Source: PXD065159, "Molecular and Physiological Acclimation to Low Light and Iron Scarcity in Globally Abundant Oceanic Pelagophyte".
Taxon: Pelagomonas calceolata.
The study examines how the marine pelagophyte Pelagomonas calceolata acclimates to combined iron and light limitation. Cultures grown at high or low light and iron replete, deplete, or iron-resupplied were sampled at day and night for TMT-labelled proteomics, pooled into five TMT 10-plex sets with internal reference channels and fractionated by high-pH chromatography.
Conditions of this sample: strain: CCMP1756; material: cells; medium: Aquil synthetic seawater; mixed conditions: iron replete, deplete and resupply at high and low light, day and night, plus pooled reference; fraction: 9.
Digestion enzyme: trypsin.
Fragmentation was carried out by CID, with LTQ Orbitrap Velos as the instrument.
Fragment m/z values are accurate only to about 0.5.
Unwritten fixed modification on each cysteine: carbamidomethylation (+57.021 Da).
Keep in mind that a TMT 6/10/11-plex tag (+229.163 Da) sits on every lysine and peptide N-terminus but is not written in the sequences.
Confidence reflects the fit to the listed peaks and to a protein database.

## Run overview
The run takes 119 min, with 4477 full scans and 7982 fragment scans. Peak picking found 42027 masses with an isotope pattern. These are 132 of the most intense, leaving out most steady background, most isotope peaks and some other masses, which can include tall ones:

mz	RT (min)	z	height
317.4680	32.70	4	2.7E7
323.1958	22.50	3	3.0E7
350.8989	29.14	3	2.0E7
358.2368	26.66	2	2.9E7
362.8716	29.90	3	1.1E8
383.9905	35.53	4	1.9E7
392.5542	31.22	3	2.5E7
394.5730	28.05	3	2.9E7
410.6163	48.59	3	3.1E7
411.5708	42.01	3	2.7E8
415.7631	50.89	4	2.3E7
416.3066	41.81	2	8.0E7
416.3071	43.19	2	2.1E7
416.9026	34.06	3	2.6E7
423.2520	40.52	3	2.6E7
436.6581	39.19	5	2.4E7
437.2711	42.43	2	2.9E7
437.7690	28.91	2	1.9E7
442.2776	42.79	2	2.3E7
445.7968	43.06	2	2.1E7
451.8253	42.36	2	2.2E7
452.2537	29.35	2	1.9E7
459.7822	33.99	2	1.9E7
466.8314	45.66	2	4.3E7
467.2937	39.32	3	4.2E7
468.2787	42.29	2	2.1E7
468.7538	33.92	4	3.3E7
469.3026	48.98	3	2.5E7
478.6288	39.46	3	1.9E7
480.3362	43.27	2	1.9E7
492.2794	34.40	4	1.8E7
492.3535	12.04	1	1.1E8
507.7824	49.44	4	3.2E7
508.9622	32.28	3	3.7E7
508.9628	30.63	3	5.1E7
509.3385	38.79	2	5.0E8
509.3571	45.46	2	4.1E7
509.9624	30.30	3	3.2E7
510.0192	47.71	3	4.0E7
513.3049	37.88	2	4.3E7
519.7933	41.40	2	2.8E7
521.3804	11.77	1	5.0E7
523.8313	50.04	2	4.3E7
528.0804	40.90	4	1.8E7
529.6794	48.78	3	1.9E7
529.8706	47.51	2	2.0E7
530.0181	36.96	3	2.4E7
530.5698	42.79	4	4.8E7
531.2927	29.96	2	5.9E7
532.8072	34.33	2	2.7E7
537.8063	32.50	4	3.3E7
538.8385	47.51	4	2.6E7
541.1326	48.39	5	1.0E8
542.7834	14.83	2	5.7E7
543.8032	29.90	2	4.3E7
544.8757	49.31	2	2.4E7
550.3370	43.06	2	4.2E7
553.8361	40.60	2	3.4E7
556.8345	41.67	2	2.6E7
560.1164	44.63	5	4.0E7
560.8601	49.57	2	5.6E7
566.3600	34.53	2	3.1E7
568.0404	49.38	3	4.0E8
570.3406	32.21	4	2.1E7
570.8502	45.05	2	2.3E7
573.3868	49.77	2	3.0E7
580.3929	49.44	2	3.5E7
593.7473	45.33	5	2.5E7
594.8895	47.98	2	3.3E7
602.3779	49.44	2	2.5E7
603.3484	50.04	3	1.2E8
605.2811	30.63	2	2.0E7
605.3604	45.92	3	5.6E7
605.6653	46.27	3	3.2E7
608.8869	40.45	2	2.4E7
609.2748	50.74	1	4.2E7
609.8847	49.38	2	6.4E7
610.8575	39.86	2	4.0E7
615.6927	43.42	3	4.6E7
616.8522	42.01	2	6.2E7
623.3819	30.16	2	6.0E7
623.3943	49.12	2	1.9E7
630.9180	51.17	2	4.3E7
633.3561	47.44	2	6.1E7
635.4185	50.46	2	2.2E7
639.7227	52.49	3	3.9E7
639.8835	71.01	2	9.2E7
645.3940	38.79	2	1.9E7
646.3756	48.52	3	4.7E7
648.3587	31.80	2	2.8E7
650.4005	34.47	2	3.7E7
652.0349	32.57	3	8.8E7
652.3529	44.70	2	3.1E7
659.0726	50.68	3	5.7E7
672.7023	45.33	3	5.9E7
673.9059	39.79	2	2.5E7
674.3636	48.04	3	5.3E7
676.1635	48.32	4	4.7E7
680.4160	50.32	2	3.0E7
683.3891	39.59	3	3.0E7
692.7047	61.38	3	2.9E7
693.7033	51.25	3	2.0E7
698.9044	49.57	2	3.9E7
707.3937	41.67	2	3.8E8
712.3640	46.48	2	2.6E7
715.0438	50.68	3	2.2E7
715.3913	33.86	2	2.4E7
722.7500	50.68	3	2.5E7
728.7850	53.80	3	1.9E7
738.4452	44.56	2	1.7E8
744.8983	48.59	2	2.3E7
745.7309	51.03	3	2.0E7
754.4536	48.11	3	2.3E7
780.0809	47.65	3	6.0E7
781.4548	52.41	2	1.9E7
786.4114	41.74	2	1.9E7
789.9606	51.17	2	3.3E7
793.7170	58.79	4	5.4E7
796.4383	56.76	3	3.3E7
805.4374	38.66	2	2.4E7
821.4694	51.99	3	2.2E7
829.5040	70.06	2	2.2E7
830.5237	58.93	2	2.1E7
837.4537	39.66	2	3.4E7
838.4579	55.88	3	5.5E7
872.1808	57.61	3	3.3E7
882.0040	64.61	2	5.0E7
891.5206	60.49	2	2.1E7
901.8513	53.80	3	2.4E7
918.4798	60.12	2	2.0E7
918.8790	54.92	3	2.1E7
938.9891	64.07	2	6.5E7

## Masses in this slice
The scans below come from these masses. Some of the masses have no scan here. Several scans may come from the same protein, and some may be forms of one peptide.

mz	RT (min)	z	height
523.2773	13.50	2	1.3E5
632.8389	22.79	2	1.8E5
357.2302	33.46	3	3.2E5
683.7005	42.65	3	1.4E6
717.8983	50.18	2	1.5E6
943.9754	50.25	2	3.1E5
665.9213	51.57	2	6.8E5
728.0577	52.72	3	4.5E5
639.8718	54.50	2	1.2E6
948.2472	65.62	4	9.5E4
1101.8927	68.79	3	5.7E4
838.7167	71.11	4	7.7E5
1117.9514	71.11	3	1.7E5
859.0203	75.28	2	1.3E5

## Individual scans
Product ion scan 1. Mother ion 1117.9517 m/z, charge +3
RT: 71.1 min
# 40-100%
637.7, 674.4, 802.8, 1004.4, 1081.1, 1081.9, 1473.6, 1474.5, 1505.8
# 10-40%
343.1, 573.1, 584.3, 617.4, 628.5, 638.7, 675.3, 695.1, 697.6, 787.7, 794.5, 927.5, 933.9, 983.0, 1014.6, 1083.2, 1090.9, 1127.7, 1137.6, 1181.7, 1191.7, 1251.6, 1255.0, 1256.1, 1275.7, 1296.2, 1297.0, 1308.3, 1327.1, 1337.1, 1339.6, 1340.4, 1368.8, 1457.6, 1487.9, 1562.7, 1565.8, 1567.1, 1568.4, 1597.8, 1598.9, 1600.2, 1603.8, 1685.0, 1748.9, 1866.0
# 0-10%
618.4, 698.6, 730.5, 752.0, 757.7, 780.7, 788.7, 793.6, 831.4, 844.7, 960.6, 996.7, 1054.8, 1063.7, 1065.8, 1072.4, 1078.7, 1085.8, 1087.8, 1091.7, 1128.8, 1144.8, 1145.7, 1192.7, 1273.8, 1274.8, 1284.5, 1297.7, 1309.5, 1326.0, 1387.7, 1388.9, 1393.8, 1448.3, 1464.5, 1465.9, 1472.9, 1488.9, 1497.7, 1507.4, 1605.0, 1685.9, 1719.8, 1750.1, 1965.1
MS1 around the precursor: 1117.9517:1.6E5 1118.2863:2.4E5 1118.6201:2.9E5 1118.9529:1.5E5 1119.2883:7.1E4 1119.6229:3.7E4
Proposed peptide: LPSGLM[Oxidation]FSLPVVFDTNDEKLGPGSK
How sure: 0.99
Source protein: sulfate adenylyltransferase (PCAL00307_LOCUS3003, A0A6S8RHC9)
Ions assigned:
- b1, 343.1
- y7²⁺, 573.1
- b4, 584.3
- y4, 617.4
- y4 isotope, 618.4
- y8²⁺, 637.7
- y5, 674.4
- y5 isotope, 675.3
- y9²⁺, 695.1
- b5, 697.6
- b5 isotope, 698.6
- y10²⁺, 752.0
- y6 or y18³⁺, 787.7
- y11²⁺, 802.8
- b6, 844.7
- y13²⁺, 933.9
- y14²⁺ or b16²⁺, 983.0
- b8, 1078.7
- y16²⁺, 1081.1
- y7-NH3, 1127.7
- y7-NH3 isotope, 1128.8
- y17²⁺, 1137.6
- y7, 1144.8
- b9, 1191.7
- b9 isotope, 1192.7
- y19²⁺, 1255.0
- y8, 1273.8
- b20²⁺, 1339.6
- b11, 1387.7
- y9, 1388.9
- y24²⁺, 1505.8
- y11, 1603.8
- y11 isotope, 1605.0
- b14, 1748.9
- b14 isotope, 1750.1
- y13, 1866.0
- y14, 1965.1

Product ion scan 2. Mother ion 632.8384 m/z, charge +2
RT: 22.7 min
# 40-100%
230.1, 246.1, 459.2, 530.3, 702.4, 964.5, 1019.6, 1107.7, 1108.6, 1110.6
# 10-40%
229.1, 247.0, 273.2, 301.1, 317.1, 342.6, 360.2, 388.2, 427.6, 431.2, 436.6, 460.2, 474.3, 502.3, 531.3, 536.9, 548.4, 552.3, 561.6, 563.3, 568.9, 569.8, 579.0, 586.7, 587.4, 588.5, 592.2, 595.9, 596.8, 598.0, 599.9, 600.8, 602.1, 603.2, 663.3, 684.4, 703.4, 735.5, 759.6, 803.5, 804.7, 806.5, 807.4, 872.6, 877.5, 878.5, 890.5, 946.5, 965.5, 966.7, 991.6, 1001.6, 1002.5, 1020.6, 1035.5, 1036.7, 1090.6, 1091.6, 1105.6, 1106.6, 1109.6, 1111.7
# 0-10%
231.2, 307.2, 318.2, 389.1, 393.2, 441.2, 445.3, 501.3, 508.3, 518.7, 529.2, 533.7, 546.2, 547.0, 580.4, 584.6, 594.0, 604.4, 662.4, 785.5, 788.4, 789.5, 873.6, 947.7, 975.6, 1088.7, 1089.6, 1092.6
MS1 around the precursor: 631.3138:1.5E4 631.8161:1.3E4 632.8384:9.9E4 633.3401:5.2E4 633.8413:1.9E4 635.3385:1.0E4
Proposed peptide: ASAATATSEAR
How sure: 0.99
Source protein: RRM domain-containing protein (PECAL_5P29050, A0A8J2WRZ1)
Ions assigned:
- y2, 246.1
- b1, 301.1
- a2, 360.2
- b2, 388.2
- b2 isotope, 389.1
- b3-H2O, 441.2
- b3, 459.2
- b3 isotope, 460.2
- b4, 530.3
- b4 isotope, 531.3
- y5, 563.3
- b6-H2O, 684.4
- b6, 702.4
- b6 isotope, 703.4
- y7, 735.5
- b7-H2O, 785.5
- y8-H2O, 788.4
- b7, 803.5
- b7 isotope, 804.7
- y8, 806.5
- y8 isotope, 807.4
- y9, 877.5
- y9 isotope, 878.5
- b8, 890.5
- y10-H2O, 946.5
- y10, 964.5
- y10 isotope, 965.5
- b9-H2O, 1001.6
- b9-H2O isotope, 1002.5
- b9, 1019.6
- b9 isotope, 1020.6
- b10, 1090.6
- b10 isotope, 1091.6

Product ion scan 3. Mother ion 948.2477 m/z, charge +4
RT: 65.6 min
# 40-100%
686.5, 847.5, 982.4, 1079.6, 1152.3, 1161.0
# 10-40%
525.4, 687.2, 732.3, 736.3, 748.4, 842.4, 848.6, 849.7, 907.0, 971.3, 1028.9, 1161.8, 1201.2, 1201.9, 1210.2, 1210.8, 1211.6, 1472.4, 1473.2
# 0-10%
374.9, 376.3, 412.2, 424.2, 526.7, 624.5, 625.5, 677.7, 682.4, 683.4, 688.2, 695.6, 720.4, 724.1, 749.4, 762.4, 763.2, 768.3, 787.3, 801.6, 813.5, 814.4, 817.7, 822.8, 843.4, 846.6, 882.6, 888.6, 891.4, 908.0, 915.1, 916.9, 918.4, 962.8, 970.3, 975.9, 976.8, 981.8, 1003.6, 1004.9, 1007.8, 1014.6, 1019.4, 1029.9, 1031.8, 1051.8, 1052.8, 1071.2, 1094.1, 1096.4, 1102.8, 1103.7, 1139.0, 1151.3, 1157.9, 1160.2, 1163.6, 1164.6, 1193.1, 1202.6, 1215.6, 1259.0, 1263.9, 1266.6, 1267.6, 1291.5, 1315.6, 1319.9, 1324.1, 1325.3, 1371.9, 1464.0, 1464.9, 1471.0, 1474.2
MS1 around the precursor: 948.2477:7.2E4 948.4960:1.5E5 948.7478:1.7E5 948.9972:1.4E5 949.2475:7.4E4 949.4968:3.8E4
Proposed peptide: MGMQAVPSLNLVYTDEEGYVTAEEAKEK
How sure: 0.99
Source protein: sulfate adenylyltransferase (PCAL00307_LOCUS3003, A0A6S8RHC9)
Ions assigned:
- y1, 376.3
- b11²⁺ or y14³⁺, 686.5
- y9²⁺, 732.3
- b12²⁺, 736.3
- b5, 748.4
- b5 isotope, 749.4
- y11²⁺, 842.4
- b6, 847.5
- b6 isotope, 848.6
- y12²⁺, 907.0
- y13²⁺, 971.3
- y14²⁺, 1028.9
- y16²⁺, 1161.0
- y17-H2O²⁺, 1201.2
- y17²⁺, 1210.2
- y18²⁺, 1266.6
- y19²⁺, 1324.1
- y22²⁺, 1472.4

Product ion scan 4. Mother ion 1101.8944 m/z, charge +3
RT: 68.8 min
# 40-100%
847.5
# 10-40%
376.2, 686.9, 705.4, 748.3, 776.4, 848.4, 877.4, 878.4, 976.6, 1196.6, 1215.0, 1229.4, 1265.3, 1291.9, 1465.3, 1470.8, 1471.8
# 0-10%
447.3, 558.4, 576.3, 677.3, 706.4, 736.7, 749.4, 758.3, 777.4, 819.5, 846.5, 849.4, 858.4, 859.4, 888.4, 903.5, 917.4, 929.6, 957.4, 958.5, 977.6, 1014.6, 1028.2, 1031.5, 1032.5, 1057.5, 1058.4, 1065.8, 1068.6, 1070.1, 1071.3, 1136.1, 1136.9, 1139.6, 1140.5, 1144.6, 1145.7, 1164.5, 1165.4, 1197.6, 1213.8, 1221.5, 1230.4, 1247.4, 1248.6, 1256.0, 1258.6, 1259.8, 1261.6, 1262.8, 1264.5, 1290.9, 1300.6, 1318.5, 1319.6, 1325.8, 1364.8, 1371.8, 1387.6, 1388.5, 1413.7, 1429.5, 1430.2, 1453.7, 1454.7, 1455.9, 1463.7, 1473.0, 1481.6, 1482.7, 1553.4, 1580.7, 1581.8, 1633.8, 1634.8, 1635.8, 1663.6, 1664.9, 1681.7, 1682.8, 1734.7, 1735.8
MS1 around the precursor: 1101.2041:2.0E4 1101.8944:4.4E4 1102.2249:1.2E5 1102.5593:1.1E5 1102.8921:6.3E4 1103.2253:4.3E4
Relative to scan 3, the neutral mass is about 486.30 Da lighter. The peaks in common include scan 3's b5, b6 and y1. Shifted by that mass, divided by the ion's charge: that scan's y16²⁺ to 917.4 (y14²⁺ here), y22²⁺ to 1229.4 (y20²⁺ here).
Proposed peptide: MGMQAVPSLNLVYTDEEGYVTAEEAK
How sure: 0.99
Source protein: sulfate adenylyltransferase (PCAL00307_LOCUS3003, A0A6S8RHC9)
Ions assigned:
- y1, 376.2
- y2, 447.3
- y3-H2O, 558.4
- y3, 576.3
- b4, 677.3
- y4, 705.4
- y4 isotope, 706.4
- b5, 748.3
- b5 isotope, 749.4
- y5, 776.4
- y5 isotope, 777.4
- b6, 847.5
- b6 isotope, 848.4
- y6, 877.4
- y6 isotope, 878.4
- y14²⁺, 917.4
- y7, 976.6
- y7 isotope, 977.6
- b8, 1031.5
- y8, 1139.6
- y8 isotope, 1140.5
- b9, 1144.6
- b9 isotope, 1145.7
- y9, 1196.6
- y9 isotope, 1197.6
- y20²⁺, 1229.4
- b10, 1258.6
- b21²⁺, 1264.5
- y10, 1325.8
- b11, 1371.8
- b12-NH3, 1453.7
- y11, 1454.7
- b12, 1470.8
- b12 isotope, 1471.8
- b13, 1633.8
- b13 isotope, 1634.8

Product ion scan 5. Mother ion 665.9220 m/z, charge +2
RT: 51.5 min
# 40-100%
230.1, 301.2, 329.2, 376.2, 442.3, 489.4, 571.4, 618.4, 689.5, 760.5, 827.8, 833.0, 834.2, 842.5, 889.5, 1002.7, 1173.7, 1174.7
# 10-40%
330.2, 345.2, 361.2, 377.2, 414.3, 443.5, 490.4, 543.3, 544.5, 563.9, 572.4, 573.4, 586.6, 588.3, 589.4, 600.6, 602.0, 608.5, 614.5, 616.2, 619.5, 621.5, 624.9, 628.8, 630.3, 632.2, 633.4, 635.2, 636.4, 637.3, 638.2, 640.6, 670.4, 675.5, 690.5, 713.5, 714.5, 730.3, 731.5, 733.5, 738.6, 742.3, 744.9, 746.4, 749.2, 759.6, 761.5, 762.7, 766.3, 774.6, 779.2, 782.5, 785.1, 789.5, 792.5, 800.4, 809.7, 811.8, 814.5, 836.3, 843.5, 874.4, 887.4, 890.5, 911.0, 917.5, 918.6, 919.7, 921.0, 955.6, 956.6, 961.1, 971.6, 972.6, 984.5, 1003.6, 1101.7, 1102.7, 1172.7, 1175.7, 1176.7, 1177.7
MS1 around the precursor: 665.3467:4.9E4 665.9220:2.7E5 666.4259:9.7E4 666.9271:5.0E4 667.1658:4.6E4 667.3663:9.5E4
Proposed peptide: VLEAAELK
How sure: 0.99
Source protein: Heme-binding protein (PECAL_3P20980, A0A8J2SQN6)
Ions assigned:
- a1, 301.2
- b1, 329.2
- y1, 376.2
- y1 isotope, 377.2
- a2, 414.3
- b2, 442.3
- b2 isotope, 443.5
- y2, 489.4
- y2 isotope, 490.4
- a3, 543.3
- b3, 571.4
- b3 isotope, 572.4
- y3, 618.4
- y3 isotope, 619.5
- y4, 689.5
- y4 isotope, 690.5
- b5, 713.5
- b5 isotope, 714.5
- y5, 760.5
- y5 isotope, 761.5
- b6, 842.5
- b6 isotope, 843.5
- y6, 889.5
- y6 isotope, 890.5
- b7, 955.6
- b7 isotope, 956.6
- y7, 1002.7
- y7 isotope, 1003.6

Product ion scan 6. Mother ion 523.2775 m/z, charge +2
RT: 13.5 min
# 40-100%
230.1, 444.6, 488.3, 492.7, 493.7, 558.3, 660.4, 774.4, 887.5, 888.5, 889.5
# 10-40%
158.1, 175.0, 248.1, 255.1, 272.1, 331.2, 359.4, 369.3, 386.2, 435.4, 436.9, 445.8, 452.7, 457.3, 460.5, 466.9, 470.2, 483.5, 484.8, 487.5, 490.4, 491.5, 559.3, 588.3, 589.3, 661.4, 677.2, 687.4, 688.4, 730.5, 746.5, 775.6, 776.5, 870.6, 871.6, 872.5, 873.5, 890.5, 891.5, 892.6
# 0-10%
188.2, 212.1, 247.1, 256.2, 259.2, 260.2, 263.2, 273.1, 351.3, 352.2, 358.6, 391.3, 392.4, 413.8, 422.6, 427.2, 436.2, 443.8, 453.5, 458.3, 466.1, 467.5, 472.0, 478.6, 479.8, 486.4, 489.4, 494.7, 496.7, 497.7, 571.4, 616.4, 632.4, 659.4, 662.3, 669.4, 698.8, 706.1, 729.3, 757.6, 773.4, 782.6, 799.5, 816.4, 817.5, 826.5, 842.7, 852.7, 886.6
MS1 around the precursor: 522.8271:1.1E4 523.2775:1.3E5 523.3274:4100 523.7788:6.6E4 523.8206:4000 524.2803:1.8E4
Proposed peptide: EETANPR
How sure: 0.99
Source protein: sulfate adenylyltransferase (PCAL00307_LOCUS3003, A0A6S8RHC9)
Ions assigned:
- y1-NH3, 158.1
- y1, 175.0
- y2, 272.1
- a1, 331.2
- y3, 386.2
- y4, 457.3
- y4 isotope, 458.3
- b2-H2O, 470.2
- b2, 488.3
- b2 isotope, 489.4
- y5, 558.3
- y5 isotope, 559.3
- b3-H2O, 571.4
- b3, 589.3
- b4, 660.4
- y6-H2O, 669.4
- y6, 687.4
- b5, 774.4
- b5 isotope, 775.6
- b6, 871.6
- b6 isotope, 872.5

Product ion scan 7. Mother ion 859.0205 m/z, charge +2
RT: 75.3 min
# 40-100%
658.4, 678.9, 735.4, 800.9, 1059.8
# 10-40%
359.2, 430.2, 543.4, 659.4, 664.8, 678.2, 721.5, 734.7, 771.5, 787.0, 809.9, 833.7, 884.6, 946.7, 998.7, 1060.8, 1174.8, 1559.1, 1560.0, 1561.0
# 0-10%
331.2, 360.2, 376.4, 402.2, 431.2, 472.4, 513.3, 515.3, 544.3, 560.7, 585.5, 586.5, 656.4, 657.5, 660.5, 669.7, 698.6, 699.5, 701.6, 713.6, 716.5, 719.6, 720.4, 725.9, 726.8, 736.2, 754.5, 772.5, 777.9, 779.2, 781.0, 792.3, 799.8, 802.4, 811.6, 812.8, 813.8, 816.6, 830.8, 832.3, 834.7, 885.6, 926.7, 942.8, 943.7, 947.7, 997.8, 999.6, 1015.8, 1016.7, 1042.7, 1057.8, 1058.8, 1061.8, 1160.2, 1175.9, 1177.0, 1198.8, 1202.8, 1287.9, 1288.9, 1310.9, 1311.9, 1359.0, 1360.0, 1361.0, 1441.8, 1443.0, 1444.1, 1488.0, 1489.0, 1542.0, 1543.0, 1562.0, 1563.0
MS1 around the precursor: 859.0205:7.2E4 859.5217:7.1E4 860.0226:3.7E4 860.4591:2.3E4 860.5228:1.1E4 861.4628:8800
Proposed peptide: EALDLLNKLMV
How sure: 0.99
Source protein: Uncharacterized protein (PECAL_2P03580, A0A8J2S851)
Ions assigned:
- a1, 331.2
- b1, 359.2
- b1 isotope, 360.2
- b2, 430.2
- b2 isotope, 431.2
- b3, 543.4
- b3 isotope, 544.3
- b4, 658.4
- b4 isotope, 659.4
- b8²⁺, 678.9
- y4-H2O, 701.6
- y4, 719.6
- y4 isotope, 720.4
- b9²⁺, 735.4
- b5-NH3, 754.5
- b5, 771.5
- b5 isotope, 772.5
- b10²⁺, 800.9
- y5-NH3, 816.6
- y5, 833.7
- y5 isotope, 834.7
- b6, 884.6
- b6 isotope, 885.6
- y6, 946.7
- y6 isotope, 947.7
- b7, 998.7
- b7 isotope, 999.6
- y7, 1059.8
- y7 isotope, 1060.8
- y8, 1174.8
- y8 isotope, 1175.9
- y9, 1287.9
- y9 isotope, 1288.9
- y10, 1359.0
- y10 isotope, 1360.0

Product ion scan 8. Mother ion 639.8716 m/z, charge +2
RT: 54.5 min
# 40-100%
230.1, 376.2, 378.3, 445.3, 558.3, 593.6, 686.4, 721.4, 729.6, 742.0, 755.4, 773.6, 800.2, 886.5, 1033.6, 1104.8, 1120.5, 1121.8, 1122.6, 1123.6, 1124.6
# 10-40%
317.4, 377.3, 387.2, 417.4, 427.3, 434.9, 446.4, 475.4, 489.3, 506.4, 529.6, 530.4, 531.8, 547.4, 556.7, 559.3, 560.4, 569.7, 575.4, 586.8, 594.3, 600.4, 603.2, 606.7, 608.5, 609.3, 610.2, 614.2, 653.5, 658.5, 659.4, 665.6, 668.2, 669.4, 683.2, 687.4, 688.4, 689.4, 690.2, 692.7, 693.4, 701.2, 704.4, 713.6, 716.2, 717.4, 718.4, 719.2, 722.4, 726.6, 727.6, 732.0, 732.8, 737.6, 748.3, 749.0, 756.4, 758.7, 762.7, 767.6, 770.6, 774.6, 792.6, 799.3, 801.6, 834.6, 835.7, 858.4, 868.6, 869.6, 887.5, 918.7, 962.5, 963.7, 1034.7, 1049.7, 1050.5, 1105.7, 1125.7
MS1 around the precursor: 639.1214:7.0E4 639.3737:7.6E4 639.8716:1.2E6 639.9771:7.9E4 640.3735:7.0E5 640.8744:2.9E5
Proposed peptide: SQLQSLFAR
How sure: 0.99
Source protein: Uncharacterized protein (PECAL_2P03580, A0A8J2S851)
Ions assigned:
- b2-H2O, 427.3
- b2, 445.3
- b2 isotope, 446.4
- y4, 506.4
- a3, 530.4
- b3, 558.3
- b3 isotope, 559.3
- y5-H2O, 575.4
- b4, 686.4
- b4 isotope, 687.4
- y6, 721.4
- y6 isotope, 722.4
- b5-H2O, 755.4
- y7, 834.6
- b6, 886.5
- b6 isotope, 887.5
- y8, 962.5
- y8 isotope, 963.7
- b7, 1033.6
- b7 isotope, 1034.7
- b8, 1104.8
- b8 isotope, 1105.7

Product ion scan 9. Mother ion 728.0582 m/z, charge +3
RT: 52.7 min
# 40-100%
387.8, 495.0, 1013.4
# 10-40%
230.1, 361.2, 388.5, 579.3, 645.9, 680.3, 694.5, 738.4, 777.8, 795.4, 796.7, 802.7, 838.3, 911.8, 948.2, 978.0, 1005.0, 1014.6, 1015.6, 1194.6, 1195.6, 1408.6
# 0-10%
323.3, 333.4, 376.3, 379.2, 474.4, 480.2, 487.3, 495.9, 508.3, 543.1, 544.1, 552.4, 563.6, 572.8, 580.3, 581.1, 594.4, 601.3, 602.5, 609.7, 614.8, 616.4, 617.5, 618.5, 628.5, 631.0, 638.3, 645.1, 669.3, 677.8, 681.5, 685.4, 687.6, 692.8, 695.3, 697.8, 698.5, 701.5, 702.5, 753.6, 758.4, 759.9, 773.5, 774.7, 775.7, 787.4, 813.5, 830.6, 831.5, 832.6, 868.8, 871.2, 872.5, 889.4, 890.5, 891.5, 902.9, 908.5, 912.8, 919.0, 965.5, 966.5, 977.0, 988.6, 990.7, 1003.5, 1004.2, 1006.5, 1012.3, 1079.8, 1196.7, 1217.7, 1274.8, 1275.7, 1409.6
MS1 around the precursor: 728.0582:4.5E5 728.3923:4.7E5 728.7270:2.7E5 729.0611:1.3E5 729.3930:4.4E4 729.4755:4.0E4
Proposed peptide: MFAESLGGGDVDEKIR
How sure: 0.99
Source protein: Uncharacterized protein (PECAL_2P03580, A0A8J2S851)
Ions assigned:
- b1, 361.2
- y8³⁺ or y4²⁺, 387.8
- y6²⁺, 495.0
- b2, 508.3
- b3, 579.3
- b3 isotope, 580.3
- y3-NH3, 628.5
- y10²⁺ or b11-H2O²⁺, 638.3
- a4, 680.3
- y11²⁺, 694.5
- b5, 795.4
- y13²⁺, 802.7
- y14²⁺, 838.3
- y5-NH3, 872.5
- b6, 908.5
- y15²⁺, 911.8
- b14²⁺, 948.2
- b7, 965.5
- b7 isotope, 966.5
- y6, 988.6
- b15²⁺, 1005.0
- b10, 1194.6
- b10 isotope, 1195.6
- y9, 1217.7
- y10, 1274.8
- b12, 1408.6
- b12 isotope, 1409.6

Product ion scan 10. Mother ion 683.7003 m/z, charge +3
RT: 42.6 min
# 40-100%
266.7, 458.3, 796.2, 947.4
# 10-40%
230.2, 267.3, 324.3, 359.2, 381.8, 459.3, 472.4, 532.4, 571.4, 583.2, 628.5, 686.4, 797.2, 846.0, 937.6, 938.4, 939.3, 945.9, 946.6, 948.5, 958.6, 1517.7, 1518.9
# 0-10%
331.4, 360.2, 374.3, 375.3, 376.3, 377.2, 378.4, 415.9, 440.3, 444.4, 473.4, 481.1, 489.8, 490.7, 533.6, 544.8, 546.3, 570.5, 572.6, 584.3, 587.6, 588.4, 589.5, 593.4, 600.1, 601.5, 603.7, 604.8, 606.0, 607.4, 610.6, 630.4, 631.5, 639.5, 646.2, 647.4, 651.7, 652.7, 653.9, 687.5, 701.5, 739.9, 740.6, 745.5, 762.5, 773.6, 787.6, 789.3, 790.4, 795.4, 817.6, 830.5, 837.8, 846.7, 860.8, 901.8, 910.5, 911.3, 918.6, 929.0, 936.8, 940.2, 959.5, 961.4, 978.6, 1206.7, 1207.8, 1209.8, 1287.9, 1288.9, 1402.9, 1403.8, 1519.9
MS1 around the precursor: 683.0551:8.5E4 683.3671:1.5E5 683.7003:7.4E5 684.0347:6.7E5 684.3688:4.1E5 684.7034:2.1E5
Proposed peptide: ELVDSGQLTDDDKR
How sure: 0.99
Source protein: Uncharacterized protein (PECAL_2P03580, A0A8J2S851)
Ions assigned:
- y2²⁺, 266.7
- y3²⁺, 324.3
- b1, 359.2
- b1 isotope, 360.2
- y4²⁺, 381.8
- b6²⁺, 415.9
- a2, 444.4
- b2, 472.4
- b2 isotope, 473.4
- y6²⁺, 489.8
- y2, 532.4
- y7²⁺, 546.3
- b3, 571.4
- y8²⁺, 610.6
- y3, 647.4
- b4, 686.4
- b4 isotope, 687.5
- y11²⁺, 739.9
- y4, 762.5
- y12²⁺, 789.3
- b6, 830.5
- y13²⁺, 846.0
- b7, 958.6
- b7 isotope, 959.5
- y6, 978.6
- b11, 1402.9
- b11 isotope, 1403.8
- b12, 1517.7

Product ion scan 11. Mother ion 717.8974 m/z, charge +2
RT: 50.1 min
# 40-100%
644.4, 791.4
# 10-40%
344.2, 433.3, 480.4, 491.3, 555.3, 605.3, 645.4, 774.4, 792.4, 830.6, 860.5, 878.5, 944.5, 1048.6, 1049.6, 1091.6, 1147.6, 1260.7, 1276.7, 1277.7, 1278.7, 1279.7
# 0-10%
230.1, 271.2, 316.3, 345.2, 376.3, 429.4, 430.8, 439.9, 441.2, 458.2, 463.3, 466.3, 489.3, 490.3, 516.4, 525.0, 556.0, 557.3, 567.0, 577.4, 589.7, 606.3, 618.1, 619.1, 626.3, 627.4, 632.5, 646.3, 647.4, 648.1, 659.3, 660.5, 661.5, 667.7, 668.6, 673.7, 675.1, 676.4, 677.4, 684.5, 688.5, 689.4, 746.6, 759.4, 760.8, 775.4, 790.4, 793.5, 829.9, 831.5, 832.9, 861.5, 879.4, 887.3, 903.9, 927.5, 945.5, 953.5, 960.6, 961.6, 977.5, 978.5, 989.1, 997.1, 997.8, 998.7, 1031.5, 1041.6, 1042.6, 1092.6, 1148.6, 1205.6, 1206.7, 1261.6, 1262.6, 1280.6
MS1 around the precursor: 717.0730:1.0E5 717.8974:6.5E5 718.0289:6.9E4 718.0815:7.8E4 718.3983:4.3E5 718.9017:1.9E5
Proposed peptide: NFNADSVAVLR
How sure: 0.99
Source protein: Uncharacterized protein (PECAL_2P09110, A0A8J2WZC3)
Ions assigned:
- y2-NH3, 271.2
- a1, 316.3
- b1, 344.2
- y4, 458.2
- a2, 463.3
- b2, 491.3
- y5, 557.3
- a3, 577.4
- b3, 605.3
- b3 isotope, 606.3
- y6-H2O, 626.3
- y6, 644.4
- y6 isotope, 645.4
- b4-NH3, 659.3
- b4, 676.4
- b4 isotope, 677.4
- y7, 759.4
- b5-NH3, 774.4
- b5-NH3 isotope, 775.4
- b5, 791.4
- b5 isotope, 792.4
- y8, 830.6
- y8 isotope, 831.5
- b6-H2O, 860.5
- b6, 878.5
- b6 isotope, 879.4
- y9-NH3, 927.5
- y9, 944.5
- y9 isotope, 945.5
- b7-NH3, 960.6
- b7-NH3 isotope, 961.6
- b7, 977.5
- b7 isotope, 978.5
- b8-NH3, 1031.5
- b8, 1048.6
- b8 isotope, 1049.6
- y10, 1091.6
- y10 isotope, 1092.6
- b9, 1147.6
- b9 isotope, 1148.6
- b10, 1260.7
- b10 isotope, 1261.6

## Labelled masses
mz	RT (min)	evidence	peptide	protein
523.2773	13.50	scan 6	EETANPR	sulfate adenylyltransferase (A0A6S8RHC9)
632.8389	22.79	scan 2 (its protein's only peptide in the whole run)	ASAATATSEAR	RRM domain-containing protein (A0A8J2WRZ1) (rests on one peptide)
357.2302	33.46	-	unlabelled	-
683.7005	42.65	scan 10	ELVDSGQLTDDDKR	Uncharacterized protein (A0A8J2S851)
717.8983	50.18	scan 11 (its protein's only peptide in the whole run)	NFNADSVAVLR	Uncharacterized protein (A0A8J2WZC3) (rests on one peptide)
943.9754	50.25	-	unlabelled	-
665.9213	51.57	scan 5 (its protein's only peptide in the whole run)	VLEAAELK	Heme-binding protein (A0A8J2SQN6) (rests on one peptide)
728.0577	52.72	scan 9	MFAESLGGGDVDEKIR	Uncharacterized protein (A0A8J2S851)
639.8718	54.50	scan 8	SQLQSLFAR	Uncharacterized protein (A0A8J2S851)
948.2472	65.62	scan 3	MGMQAVPSLNLVYTDEEGYVTAEEAKEK	sulfate adenylyltransferase (A0A6S8RHC9)
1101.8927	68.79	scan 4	MGMQAVPSLNLVYTDEEGYVTAEEAK	sulfate adenylyltransferase (A0A6S8RHC9)
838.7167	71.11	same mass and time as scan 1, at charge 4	LPSGLM[Oxidation]FSLPVVFDTNDEKLGPGSK	sulfate adenylyltransferase (A0A6S8RHC9)
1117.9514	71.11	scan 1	LPSGLM[Oxidation]FSLPVVFDTNDEKLGPGSK	sulfate adenylyltransferase (A0A6S8RHC9)
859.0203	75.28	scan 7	EALDLLNKLMV	Uncharacterized protein (A0A8J2S851)

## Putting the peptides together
- Scans 1, 3, 4 and 6: 4 peptides of sulfate adenylyltransferase (PCAL00307_LOCUS3003, A0A6S8RHC9). These scans cover residues 99-123, 268-274 and 342-369 of its 408 residues.
- Scans 7, 8, 9 and 10: 4 peptides of Uncharacterized protein (PECAL_2P03580, A0A8J2S851). These scans cover residues 401-409, 511-524, 529-544 and 559-569 of its 569 residues.